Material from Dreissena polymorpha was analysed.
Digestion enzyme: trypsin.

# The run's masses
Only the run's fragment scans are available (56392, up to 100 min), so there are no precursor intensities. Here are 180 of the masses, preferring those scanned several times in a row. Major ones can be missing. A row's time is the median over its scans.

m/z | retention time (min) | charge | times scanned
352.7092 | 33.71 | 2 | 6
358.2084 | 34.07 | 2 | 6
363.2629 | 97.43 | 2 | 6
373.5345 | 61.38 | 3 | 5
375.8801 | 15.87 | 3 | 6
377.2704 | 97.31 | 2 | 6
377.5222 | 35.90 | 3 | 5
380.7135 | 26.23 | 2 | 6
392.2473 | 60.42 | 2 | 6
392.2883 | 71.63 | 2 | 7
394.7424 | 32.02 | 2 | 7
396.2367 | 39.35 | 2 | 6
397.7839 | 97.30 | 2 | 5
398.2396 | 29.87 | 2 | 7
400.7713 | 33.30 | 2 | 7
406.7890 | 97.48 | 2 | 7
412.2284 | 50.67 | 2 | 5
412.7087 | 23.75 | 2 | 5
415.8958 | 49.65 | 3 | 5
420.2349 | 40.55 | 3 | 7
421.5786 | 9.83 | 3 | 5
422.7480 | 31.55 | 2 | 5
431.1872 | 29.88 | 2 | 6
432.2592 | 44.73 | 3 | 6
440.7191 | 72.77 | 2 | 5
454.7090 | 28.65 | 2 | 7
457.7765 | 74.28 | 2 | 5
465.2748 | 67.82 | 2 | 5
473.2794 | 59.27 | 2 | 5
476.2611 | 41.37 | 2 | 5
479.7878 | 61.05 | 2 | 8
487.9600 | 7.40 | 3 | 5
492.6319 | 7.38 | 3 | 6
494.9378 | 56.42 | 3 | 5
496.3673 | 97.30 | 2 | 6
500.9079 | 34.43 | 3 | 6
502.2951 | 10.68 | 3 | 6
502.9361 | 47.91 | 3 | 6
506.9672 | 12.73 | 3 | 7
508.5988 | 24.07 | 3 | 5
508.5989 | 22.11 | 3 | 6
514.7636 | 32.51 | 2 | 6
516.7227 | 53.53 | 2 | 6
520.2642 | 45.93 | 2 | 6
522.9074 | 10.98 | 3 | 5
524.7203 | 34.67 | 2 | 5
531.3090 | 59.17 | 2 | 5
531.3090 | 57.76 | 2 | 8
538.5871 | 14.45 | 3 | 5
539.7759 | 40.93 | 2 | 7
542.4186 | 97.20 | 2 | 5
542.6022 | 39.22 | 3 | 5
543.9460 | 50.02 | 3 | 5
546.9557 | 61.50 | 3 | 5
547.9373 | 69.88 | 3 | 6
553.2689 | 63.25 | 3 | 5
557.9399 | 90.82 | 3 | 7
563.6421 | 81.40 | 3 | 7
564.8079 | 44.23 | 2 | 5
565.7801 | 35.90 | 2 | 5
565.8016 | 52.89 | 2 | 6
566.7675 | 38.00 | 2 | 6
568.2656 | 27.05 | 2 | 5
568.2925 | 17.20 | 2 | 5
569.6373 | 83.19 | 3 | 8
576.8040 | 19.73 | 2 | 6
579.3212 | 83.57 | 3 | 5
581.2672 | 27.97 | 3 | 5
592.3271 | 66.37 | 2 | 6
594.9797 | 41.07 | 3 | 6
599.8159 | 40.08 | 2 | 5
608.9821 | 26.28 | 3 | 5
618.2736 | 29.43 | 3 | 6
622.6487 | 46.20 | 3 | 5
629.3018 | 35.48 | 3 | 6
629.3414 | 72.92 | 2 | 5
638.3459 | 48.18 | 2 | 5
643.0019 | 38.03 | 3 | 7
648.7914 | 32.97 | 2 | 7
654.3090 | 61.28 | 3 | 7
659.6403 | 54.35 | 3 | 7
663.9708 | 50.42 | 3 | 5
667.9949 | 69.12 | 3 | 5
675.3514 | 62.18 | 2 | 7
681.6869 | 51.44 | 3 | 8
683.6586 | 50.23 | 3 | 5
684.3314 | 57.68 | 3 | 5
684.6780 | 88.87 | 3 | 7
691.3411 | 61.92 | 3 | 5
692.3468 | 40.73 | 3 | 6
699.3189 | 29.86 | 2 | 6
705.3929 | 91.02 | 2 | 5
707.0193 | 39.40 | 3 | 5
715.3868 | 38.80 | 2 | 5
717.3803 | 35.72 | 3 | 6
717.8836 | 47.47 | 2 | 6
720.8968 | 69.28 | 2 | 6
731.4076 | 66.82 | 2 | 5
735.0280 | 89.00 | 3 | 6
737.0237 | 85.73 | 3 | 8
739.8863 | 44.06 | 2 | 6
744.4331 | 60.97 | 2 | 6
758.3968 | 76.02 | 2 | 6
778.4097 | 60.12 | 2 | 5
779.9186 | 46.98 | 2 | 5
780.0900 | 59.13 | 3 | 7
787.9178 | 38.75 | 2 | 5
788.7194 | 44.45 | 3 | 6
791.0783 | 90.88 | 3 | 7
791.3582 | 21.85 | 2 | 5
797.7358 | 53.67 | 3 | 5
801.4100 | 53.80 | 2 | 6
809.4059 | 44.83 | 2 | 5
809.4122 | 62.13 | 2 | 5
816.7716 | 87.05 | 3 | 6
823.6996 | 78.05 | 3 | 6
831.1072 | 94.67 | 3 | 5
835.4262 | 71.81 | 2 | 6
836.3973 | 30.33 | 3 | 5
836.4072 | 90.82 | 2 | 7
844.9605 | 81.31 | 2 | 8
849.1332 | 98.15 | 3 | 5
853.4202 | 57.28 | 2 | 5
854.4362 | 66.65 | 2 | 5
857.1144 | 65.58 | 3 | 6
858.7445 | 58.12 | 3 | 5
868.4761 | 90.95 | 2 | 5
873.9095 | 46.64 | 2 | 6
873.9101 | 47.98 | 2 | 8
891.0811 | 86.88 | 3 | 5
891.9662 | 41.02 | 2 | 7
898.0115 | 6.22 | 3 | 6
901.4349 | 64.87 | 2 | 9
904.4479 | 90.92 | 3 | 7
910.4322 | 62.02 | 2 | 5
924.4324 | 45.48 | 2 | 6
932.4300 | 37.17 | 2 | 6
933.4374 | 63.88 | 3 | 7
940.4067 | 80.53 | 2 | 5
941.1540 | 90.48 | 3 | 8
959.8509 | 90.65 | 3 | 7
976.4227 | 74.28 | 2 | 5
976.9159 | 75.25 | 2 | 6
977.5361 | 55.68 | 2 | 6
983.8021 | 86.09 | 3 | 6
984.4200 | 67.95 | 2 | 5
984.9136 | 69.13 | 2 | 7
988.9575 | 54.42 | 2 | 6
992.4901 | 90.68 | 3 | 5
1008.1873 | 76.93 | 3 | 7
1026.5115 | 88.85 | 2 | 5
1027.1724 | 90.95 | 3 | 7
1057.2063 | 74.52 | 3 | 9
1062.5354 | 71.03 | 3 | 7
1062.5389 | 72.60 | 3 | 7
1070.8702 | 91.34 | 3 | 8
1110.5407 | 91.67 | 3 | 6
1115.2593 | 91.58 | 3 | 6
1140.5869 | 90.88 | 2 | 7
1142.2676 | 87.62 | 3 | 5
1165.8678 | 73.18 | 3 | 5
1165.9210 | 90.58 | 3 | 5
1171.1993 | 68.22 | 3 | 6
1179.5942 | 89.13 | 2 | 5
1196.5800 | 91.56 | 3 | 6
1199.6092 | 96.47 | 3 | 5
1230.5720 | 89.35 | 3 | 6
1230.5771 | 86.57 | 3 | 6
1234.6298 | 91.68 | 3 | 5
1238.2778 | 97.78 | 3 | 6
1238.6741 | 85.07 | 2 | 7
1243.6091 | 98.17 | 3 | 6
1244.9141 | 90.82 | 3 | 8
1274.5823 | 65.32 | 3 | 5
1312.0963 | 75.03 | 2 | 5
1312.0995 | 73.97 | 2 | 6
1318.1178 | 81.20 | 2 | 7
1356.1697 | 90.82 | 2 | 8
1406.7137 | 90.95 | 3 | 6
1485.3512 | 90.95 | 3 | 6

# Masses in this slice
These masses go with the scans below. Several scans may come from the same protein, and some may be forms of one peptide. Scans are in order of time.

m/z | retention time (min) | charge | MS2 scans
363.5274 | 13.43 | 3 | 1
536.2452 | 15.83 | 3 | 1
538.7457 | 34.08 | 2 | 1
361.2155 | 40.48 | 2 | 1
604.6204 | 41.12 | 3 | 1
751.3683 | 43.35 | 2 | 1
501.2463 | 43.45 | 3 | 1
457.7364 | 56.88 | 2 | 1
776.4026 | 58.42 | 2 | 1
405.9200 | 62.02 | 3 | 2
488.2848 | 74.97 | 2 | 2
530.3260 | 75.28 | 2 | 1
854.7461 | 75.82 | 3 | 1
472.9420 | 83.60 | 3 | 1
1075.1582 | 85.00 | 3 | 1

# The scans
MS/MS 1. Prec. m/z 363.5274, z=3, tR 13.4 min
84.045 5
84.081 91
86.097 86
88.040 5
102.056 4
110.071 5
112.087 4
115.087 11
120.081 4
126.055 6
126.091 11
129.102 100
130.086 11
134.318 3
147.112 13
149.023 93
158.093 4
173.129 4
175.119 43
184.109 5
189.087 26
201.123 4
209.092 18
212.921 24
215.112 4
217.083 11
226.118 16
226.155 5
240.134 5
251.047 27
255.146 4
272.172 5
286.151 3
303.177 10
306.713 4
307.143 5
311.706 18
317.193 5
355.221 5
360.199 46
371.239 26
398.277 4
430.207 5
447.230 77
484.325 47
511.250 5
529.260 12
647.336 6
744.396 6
Leading candidate: SEKPSLSGQR (99%)
Protein: W2 domain-containing protein (DPMN_001993, A0A9D4MLZ7)
Labelled peaks:
84.045 Imm-E-18
84.081 Imm-K-17
86.097 Imm-L/I
102.056 Imm-E
112.087 Imm-R-17
158.093 y1-17
175.119 y1
189.087 a2
215.112 y4-18^2+
217.083 b2
286.151 y2-17
303.177 y2
360.199 y3
430.207 y4-17
447.230 y4
511.250 b5-18
529.260 b5
744.396 y7

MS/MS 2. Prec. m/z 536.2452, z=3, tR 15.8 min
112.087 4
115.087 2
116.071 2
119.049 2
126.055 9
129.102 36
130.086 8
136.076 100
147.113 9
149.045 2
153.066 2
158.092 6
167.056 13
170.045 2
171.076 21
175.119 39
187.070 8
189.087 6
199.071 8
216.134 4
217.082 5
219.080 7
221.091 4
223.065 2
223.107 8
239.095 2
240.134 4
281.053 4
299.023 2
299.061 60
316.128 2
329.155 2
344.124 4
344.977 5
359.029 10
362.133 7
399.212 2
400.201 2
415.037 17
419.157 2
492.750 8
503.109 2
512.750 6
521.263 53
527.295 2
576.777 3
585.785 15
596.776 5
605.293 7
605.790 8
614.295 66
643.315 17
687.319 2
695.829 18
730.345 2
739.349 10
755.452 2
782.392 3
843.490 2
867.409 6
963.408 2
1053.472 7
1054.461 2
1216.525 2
Leading candidate: ESYGEGGQRGPAQDR (99%)
Protein: Plectin/eS10 N-terminal domain-containing protein (DPMN_001113, A0A9D4MJB4)
Labelled peaks:
112.087 Imm-R-17
136.076 Imm-Y
158.092 y1-17
175.119 y1
187.070 int GE
189.087 a2
199.071 b2-18
217.082 b2
221.091 int YG
362.133 b3-18
399.212 int GGQR
419.157 b4-18
492.750 y9^2+
512.750 y10-17^2+
521.263 y10^2+
576.777 y11-18^2+
585.785 y11^2+
605.293 y12-18^2+
605.790 y12-18^2+ iso1
614.295 y12^2+
643.315 y6
687.319 y13-17^2+
695.829 y13^2+
739.349 y14^2+
782.392 y7-17

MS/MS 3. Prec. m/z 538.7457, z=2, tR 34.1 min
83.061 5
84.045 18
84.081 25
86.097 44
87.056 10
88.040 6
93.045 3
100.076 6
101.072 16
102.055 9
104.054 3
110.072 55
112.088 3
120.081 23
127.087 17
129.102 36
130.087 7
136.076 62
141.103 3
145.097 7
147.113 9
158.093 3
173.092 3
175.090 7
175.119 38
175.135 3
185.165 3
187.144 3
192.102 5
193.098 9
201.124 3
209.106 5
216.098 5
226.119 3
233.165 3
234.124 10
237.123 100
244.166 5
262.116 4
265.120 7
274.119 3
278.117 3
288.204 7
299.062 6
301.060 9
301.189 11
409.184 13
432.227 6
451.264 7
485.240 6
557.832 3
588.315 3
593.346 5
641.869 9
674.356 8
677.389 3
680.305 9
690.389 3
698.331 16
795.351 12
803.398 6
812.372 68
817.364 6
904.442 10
Leading candidate: TYNC(+57.02)SYLR (99%)
Protein: Pyruvate carboxyltransferase domain-containing protein (DPMN_042806, A0A9D4CZA3)
Labelled peaks:
86.097 Imm-L/I
87.056 Imm-N
112.088 Imm-R-17
136.076 Imm-Y
158.093 y1-17
175.119 y1
237.123 a2
265.120 b2
278.117 int YN
288.204 y2
451.264 y3
698.331 y5
795.351 y6-17
812.372 y6

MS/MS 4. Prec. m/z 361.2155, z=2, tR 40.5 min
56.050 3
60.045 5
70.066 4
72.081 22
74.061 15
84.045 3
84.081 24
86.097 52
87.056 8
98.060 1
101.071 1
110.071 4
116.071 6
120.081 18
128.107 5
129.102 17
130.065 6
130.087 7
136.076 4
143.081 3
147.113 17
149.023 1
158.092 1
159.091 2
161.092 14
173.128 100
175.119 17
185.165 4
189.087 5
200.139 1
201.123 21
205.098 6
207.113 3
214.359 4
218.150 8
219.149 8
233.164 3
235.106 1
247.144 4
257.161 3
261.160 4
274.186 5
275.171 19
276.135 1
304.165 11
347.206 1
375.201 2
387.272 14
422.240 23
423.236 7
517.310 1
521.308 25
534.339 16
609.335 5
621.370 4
Leading candidate: SLVFGAK (65%); or SIVFGAK (15%)
Protein: NACHT domain-containing protein (DPMN_171507, A0A9D4IFM6)
Labelled peaks for the first candidate:
60.045 a1
72.081 Imm-V
84.081 Imm-K-17
86.097 Imm-L/I
120.081 Imm-F
129.102 y1-18
130.087 y1-17
147.113 y1
173.128 a2
200.139 y2-18
201.123 b2
205.098 int FG
218.150 y2
219.149 int VF-28
247.144 int VF
257.161 y3-18
261.160 y5^2+
275.171 y3
276.135 int FGA
304.165 int VFG
375.201 int VFGA
422.240 y4
521.308 y5

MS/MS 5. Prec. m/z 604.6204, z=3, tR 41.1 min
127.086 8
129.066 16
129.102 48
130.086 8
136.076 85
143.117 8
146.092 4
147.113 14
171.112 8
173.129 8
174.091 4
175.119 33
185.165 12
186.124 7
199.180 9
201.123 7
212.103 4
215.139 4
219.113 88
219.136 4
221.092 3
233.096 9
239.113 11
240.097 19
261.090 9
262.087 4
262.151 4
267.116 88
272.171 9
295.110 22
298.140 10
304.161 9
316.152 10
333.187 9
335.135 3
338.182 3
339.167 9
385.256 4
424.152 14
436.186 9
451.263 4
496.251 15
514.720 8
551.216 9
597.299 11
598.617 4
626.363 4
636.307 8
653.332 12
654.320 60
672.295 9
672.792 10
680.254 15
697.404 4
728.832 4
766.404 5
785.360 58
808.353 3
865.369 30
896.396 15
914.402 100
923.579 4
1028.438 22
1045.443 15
Leading candidate: QQVIDSLYGKEDC(+57.02)EK (99%)
Protein: NACHT domain-containing protein (DPMN_171507, A0A9D4IFM6)
Labelled peaks:
129.102 y1-18
130.086 y1-17
136.076 Imm-Y
147.113 y1
239.113 b2-18
240.097 b2-17
298.140 int IDS-18
316.152 int IDS
338.182 b3-18
339.167 b3-17
436.186 y3
451.263 b4-18
514.720 y8^2+
551.216 y4
598.617 p-18^3+
653.332 b6-18
654.320 b6-17
672.295 y11^2+
672.792 y11^2+ iso1
680.254 y5
728.832 y12^2+
766.404 b7-18
808.353 y6
865.369 y7
1028.438 y8
Probable co-eluting peptide: YMEMGTYASR [z=2] - y1 175.119, y2 262.151, b2 295.110, y3 333.187, b3 424.152, y4 496.251, y5 597.299, y7 785.360, y8 914.402, y9 1045.443

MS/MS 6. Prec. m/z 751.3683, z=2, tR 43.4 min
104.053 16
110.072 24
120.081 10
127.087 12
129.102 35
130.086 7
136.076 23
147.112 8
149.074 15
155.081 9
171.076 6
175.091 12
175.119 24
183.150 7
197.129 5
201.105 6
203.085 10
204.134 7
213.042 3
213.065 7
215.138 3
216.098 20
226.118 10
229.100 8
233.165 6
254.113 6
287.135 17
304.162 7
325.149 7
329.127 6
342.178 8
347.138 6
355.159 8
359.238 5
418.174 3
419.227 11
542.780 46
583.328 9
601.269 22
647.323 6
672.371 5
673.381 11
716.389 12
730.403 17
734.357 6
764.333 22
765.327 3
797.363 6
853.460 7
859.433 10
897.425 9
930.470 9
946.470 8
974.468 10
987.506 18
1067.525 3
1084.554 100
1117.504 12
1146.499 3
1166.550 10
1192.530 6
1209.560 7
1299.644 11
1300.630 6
Leading candidate: AMSGAPGAEFSHALR (99%)
Protein: a variant or close relative of Elongation factor 1-beta (DPMN_048527, A0A9D4DBS4)
Labelled peaks:
104.053 Imm-M
110.072 Imm-H
120.081 Imm-F
127.087 int PG-28
155.081 int PG
175.091 a2
175.119 y1
203.085 b2
216.098 int SGA
226.118 int GAP
329.127 b4-18
347.138 b4
355.159 int PGAE
359.238 y3
418.174 b5
542.780 y10^2+
583.328 y5
730.403 y6
859.433 y7
930.470 y8
987.506 y9
1067.525 y10-17
1084.554 y10
1299.644 y13

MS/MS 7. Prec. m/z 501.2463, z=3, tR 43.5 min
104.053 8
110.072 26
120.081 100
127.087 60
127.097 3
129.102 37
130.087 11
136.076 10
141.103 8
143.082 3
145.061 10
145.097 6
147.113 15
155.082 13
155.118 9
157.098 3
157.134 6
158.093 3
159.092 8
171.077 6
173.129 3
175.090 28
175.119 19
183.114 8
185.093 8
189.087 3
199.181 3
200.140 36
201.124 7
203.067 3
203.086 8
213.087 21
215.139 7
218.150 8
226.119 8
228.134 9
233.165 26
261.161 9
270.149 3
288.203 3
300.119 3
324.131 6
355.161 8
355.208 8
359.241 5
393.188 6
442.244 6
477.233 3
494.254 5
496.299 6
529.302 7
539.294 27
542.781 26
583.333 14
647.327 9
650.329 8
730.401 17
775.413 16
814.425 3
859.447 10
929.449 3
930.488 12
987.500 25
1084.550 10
The same neutral mass as scan 6, in a different charge state and at about the same time. Recurring here: scan 6's y3, y5, y6, y7, y8, y9, y10 and y10^2+.
Leading candidate: AMSGAPGAEFSHALR (99%)
Protein: a variant or close relative of Elongation factor 1-beta (DPMN_048527, A0A9D4DBS4)
Labelled peaks:
104.053 Imm-M
110.072 Imm-H
120.081 Imm-F
127.087 int PG-28
145.061 int SG
155.082 int PG
158.093 y1-17
175.090 a2
175.119 y1
203.086 b2
226.119 int GAP
288.203 y2
355.161 int PGAE
359.241 y3
494.254 y9^2+
496.299 y4
542.781 y10^2+
583.333 y5
650.329 y13^2+
730.401 y6
859.447 y7
930.488 y8
987.500 y9
1084.550 y10

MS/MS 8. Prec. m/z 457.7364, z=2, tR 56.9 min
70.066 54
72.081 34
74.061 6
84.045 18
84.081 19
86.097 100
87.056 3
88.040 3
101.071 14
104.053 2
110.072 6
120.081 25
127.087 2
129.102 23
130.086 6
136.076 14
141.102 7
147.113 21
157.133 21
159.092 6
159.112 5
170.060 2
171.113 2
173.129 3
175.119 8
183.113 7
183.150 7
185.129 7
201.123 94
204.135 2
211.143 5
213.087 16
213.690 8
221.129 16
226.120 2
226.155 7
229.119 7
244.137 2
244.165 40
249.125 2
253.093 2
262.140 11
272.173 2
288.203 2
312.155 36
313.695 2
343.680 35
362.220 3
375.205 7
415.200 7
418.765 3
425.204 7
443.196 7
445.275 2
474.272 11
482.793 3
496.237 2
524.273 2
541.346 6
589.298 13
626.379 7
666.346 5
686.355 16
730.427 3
Leading candidate: DLPDVMPK (99%)
Protein: Pyruvate carboxyltransferase domain-containing protein (DPMN_042806, A0A9D4CZA3)
Labelled peaks:
70.066 Imm-P
72.081 Imm-V
84.081 Imm-K-17
86.097 Imm-L/I
88.040 a1
104.053 Imm-M
129.102 y1-18
130.086 y1-17
147.113 y1
183.150 int LP-28
201.123 a2
211.143 int LP
213.087 int PD
226.155 y2-18
229.119 b2
244.165 y2
312.155 int PDV
343.680 y6^2+
375.205 y3
443.196 int PDVM
474.272 y4
589.298 y5
686.355 y6

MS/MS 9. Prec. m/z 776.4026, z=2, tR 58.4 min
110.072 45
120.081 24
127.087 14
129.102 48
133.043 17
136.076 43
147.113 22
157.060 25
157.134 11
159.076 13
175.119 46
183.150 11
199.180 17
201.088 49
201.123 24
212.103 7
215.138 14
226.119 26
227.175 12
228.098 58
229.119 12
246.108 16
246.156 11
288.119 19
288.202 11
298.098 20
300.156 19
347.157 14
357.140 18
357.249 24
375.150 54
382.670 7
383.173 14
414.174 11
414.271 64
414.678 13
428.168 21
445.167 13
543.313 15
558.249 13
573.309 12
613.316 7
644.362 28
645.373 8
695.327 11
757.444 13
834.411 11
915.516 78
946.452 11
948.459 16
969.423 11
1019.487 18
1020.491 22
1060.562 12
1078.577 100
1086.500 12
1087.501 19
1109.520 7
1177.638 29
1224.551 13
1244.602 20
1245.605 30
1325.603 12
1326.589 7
Leading candidate: SSAEVYGTLTEGPLK (99%)
Protein: Probable glycerol kinase (DPMN_031723, A0A9D4RIA3)
Labelled peaks:
129.102 y1-18
136.076 Imm-Y
147.113 y1
157.060 b2-18
159.076 int SA
201.088 int AE
201.123 int EV-28
215.138 int TL
228.098 b3-18
229.119 int EV
246.108 b3
288.119 int SAE
300.156 int AEV
347.157 a4
357.140 b4-18
357.249 y3
375.150 b4
414.271 y4
543.313 y5
644.362 y6
757.444 y7
915.516 y9
1060.562 y10-18
1078.577 y10
1177.638 y11

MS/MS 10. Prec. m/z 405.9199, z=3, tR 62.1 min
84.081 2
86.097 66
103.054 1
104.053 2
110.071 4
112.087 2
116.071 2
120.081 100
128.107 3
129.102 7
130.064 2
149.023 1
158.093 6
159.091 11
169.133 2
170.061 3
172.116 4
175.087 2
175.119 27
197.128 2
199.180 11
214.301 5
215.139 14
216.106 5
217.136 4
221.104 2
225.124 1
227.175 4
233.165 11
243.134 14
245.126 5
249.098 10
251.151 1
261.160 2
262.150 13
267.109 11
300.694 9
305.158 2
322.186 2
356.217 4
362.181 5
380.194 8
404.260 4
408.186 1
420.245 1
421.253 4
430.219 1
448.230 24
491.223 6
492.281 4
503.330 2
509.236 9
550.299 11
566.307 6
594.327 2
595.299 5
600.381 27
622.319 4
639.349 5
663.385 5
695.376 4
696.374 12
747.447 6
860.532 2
Leading candidate: LLELFPVTKR (99%)
Protein: W2 domain-containing protein (DPMN_001993, A0A9D4MLZ7)
Labelled peaks:
84.081 Imm-K-17
86.097 Imm-L/I
112.087 Imm-R-17
120.081 Imm-F
158.093 y1-17
169.133 int PV-28
175.119 y1
197.128 int PV
199.180 a2
215.139 int LE-28
225.124 int LE-18
227.175 b2
233.165 int LF-28
243.134 int LE
245.126 int FP
261.160 int LF
300.694 y5^2+
356.217 b3
404.260 y3
503.330 y4
600.381 y5
747.447 y6
860.532 y7

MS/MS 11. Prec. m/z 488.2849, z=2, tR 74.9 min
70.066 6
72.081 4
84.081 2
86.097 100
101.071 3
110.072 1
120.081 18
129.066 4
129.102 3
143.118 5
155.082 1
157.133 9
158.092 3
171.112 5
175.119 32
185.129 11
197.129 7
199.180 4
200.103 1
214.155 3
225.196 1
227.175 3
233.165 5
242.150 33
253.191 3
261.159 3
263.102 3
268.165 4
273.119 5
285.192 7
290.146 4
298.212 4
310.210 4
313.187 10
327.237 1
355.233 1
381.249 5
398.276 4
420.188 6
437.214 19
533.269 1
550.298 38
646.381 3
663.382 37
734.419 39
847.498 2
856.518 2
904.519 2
Leading candidate: AGLALLFDR (99%)
Protein: Pyruvate carboxyltransferase domain-containing protein (DPMN_042806, A0A9D4CZA3)
Labelled peaks:
86.097 Imm-L/I
101.071 a2
120.081 Imm-F
129.066 b2
143.118 int GL-28
157.133 int LA-28
158.092 y1-17
171.112 int GL
175.119 y1
185.129 int LA
199.180 int LL-28
214.155 a3
227.175 int LL
233.165 int LF-28
242.150 b3
261.159 int LF
263.102 int FD
273.119 y2-17
285.192 a4
290.146 y2
298.212 int LAL
313.187 b4
355.233 int GLAL
420.188 y3-17
437.214 y3
533.269 y4-17
550.298 y4
663.382 y5
734.419 y6
847.498 y7
904.519 y8

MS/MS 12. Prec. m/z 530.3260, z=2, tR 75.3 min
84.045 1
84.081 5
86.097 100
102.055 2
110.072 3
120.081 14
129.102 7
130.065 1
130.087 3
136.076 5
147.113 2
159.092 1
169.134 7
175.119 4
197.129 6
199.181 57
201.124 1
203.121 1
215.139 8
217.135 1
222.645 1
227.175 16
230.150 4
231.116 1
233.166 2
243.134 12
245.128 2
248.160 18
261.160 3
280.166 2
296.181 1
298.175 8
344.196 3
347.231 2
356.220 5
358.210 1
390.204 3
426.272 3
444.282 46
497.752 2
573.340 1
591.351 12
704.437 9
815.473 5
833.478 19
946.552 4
Compared with scan 10, the neutral mass is about 156.10 Da lighter. The peaks in common include that scan's b2 and b3. Shifted by that mass, divided by the ion's charge: that scan's y3 to 248.160 (y2 here), y4 to 347.231 (y3 here), y5 to 444.282 (y4 here), y5^2+ to 222.645 (y4^2+ here), y6 to 591.351 (y5 here).
Leading candidate: LLELFPVTK (99%)
Protein: W2 domain-containing protein (DPMN_001993, A0A9D4MLZ7)
Labelled peaks:
84.045 Imm-E-18
84.081 Imm-K-17
86.097 Imm-L/I
102.055 Imm-E
120.081 Imm-F
129.102 y1-18
130.087 y1-17
147.113 y1
169.134 int PV-28
197.129 int PV
199.181 a2
201.124 int VT
215.139 int LE-28
217.135 int FP-28
222.645 y4^2+
227.175 b2
230.150 y2-18
233.166 int LF-28
243.134 int LE
245.128 int FP
248.160 y2
261.160 int LF
280.166 int PVT-18
296.181 y5^2+
298.175 int PVT
344.196 int FPV
347.231 y3
356.220 b3
358.210 int LFP
390.204 int ELF
426.272 y4-18
444.282 y4
573.340 y5-18
591.351 y5
704.437 y6
815.473 y7-18
833.478 y7
946.552 y8

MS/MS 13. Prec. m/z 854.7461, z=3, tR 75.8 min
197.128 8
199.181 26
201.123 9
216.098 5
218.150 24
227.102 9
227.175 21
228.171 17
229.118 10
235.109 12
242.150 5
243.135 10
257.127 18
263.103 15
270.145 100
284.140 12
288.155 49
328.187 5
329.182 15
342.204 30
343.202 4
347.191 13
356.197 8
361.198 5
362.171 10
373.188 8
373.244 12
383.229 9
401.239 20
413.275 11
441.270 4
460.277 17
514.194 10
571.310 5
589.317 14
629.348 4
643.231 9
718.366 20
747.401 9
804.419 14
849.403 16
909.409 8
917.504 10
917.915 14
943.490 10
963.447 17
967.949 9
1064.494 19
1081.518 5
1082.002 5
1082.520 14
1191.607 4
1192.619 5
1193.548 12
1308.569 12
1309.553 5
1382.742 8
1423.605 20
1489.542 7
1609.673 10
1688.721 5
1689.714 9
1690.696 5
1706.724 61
Leading candidate: SSIILDVKPWDDETNMEELEAK (99%)
Protein: Elongation factor 1-beta (DPMN_048527, A0A9D4DBS4)
Labelled peaks:
199.181 int II-28
201.123 y2-17
216.098 int TN
218.150 y2
227.175 int II
228.171 int VK
229.118 int LD
243.135 int EL
270.145 b3-18
284.140 int PW
288.155 b3
328.187 int LDV
329.182 y3-18
342.204 int ILD
347.191 y3
373.244 a4
383.229 b4-18
401.239 b4
441.270 int ILDV
460.277 y4
514.194 int PWDD
571.310 y5-18
589.317 y5
629.348 b6
718.366 y6
849.403 y7
909.409 y15-17^2+
917.915 y15^2+
963.447 y8
1064.494 y9
1081.518 y18^2+
1193.548 y10
1308.569 y11
1423.605 y12
1609.673 y13
1688.721 y14-18
1689.714 y14-17
1706.724 y14

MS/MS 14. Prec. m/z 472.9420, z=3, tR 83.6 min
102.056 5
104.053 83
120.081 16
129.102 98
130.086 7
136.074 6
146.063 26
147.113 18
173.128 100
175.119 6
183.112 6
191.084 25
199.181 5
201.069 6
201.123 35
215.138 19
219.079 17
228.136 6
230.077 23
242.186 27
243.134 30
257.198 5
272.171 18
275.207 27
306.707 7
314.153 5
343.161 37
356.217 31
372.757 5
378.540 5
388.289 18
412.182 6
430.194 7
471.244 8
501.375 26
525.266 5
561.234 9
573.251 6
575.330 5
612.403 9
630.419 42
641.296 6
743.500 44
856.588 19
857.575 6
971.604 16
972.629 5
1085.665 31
Leading candidate: MSLNDLIELLKK (99%)
Protein: NACHT domain-containing protein (DPMN_171507, A0A9D4IFM6)
Labelled peaks:
102.056 Imm-E
104.053 Imm-M
129.102 y1-18
130.086 y1-17
147.113 y1
173.128 int SL-28
183.112 int SL-18
191.084 a2
201.069 b2-18
201.123 int SL
215.138 int IE-28
219.079 b2
228.136 int LN
230.077 int ND
242.186 int LK
243.134 int IE
257.198 y2-18
275.207 y2
306.707 y5-18^2+
314.153 b3-18
343.161 int LND
356.217 int LIE
388.289 y3
430.194 int SLND
471.244 int DLIE
501.375 y4
561.234 b5
612.403 y5-18
630.419 y5
743.500 y6
856.588 y7
971.604 y8
1085.665 y9

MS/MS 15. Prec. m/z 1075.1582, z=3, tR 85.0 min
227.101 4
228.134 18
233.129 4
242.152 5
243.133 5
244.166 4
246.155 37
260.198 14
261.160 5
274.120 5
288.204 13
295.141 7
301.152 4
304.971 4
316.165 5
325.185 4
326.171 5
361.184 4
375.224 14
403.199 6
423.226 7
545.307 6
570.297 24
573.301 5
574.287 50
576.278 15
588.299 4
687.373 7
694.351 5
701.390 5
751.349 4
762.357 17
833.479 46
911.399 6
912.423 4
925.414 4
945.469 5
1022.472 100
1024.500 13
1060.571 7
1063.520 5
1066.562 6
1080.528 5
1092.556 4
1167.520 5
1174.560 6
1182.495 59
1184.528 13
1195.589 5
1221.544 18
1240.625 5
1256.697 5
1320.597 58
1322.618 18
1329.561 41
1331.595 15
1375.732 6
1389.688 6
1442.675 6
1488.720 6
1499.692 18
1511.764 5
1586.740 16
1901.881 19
Leading candidate: KVDSTYGC(+57.02)YFVPAFSGLFC(+57.02)PYWQSDAR via the M+2 peak (99%)
Protein: Probable glycerol kinase (DPMN_031723, A0A9D4RIA3)
Labelled peaks:
246.155 y2
261.160 int LF
316.165 int PAF
325.185 b3-18
326.171 b3-17
361.184 y3
403.199 int PAFS
576.278 y5
694.351 b6
751.349 b7
762.357 y6
911.399 b8
925.414 y7
1022.472 y8
1182.495 y9
1221.544 b10
1320.597 b11
1329.561 y10
1442.675 y11
1499.692 y12
1901.881 y16

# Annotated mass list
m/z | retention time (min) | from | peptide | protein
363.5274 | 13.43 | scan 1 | SEKPSLSGQR | W2 domain-containing protein (A0A9D4MLZ7)
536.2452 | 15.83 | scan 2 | ESYGEGGQRGPAQDR | Plectin/eS10 N-terminal domain-containing protein (A0A9D4MJB4)
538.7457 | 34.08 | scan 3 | TYNC(+57.02)SYLR | Pyruvate carboxyltransferase domain-containing protein (A0A9D4CZA3)
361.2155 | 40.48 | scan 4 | SLVFGAK (I or L uncertain) | NACHT domain-containing protein (A0A9D4IFM6)
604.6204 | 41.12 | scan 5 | QQVIDSLYGKEDC(+57.02)EK | NACHT domain-containing protein (A0A9D4IFM6)
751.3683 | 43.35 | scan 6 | AMSGAPGAEFSHALR | a variant or close relative of Elongation factor 1-beta (A0A9D4DBS4)
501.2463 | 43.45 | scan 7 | AMSGAPGAEFSHALR | a variant or close relative of Elongation factor 1-beta (A0A9D4DBS4)
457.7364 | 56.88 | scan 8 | DLPDVMPK | Pyruvate carboxyltransferase domain-containing protein (A0A9D4CZA3)
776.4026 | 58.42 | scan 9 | SSAEVYGTLTEGPLK | Probable glycerol kinase (A0A9D4RIA3)
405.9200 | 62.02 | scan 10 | LLELFPVTKR | W2 domain-containing protein (A0A9D4MLZ7)
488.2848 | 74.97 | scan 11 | AGLALLFDR | Pyruvate carboxyltransferase domain-containing protein (A0A9D4CZA3)
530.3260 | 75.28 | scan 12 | LLELFPVTK | W2 domain-containing protein (A0A9D4MLZ7)
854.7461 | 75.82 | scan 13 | SSIILDVKPWDDETNMEELEAK | Elongation factor 1-beta (A0A9D4DBS4)
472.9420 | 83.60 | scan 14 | MSLNDLIELLKK | NACHT domain-containing protein (A0A9D4IFM6)
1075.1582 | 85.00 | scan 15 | KVDSTYGC(+57.02)YFVPAFSGLFC(+57.02)PYWQSDAR via the M+2 peak | Probable glycerol kinase (A0A9D4RIA3)

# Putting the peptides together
- Scans 1, 10 and 12: 3 peptides of W2 domain-containing protein (DPMN_001993, A0A9D4MLZ7). These scans cover residues 57-66 and 269-278 of its 468 residues.
- Scans 3, 8 and 11: 3 peptides of Pyruvate carboxyltransferase domain-containing protein (DPMN_042806, A0A9D4CZA3). These scans cover residues 182-189, 304-311 and 414-422 of its 438 residues.
- Scans 4, 5 and 14: 3 peptides of NACHT domain-containing protein (DPMN_171507, A0A9D4IFM6). These scans cover residues 66-77, 314-328 and 530-536 of its 730 residues.
- Scans 6, 7 and 13: 2 peptides of Elongation factor 1-beta (DPMN_048527, A0A9D4DBS4) or of its close relatives.
- Scans 9 and 15: 2 peptides of Probable glycerol kinase (DPMN_031723, A0A9D4RIA3). These scans cover residues 231-245 and 347-373 of its 453 residues.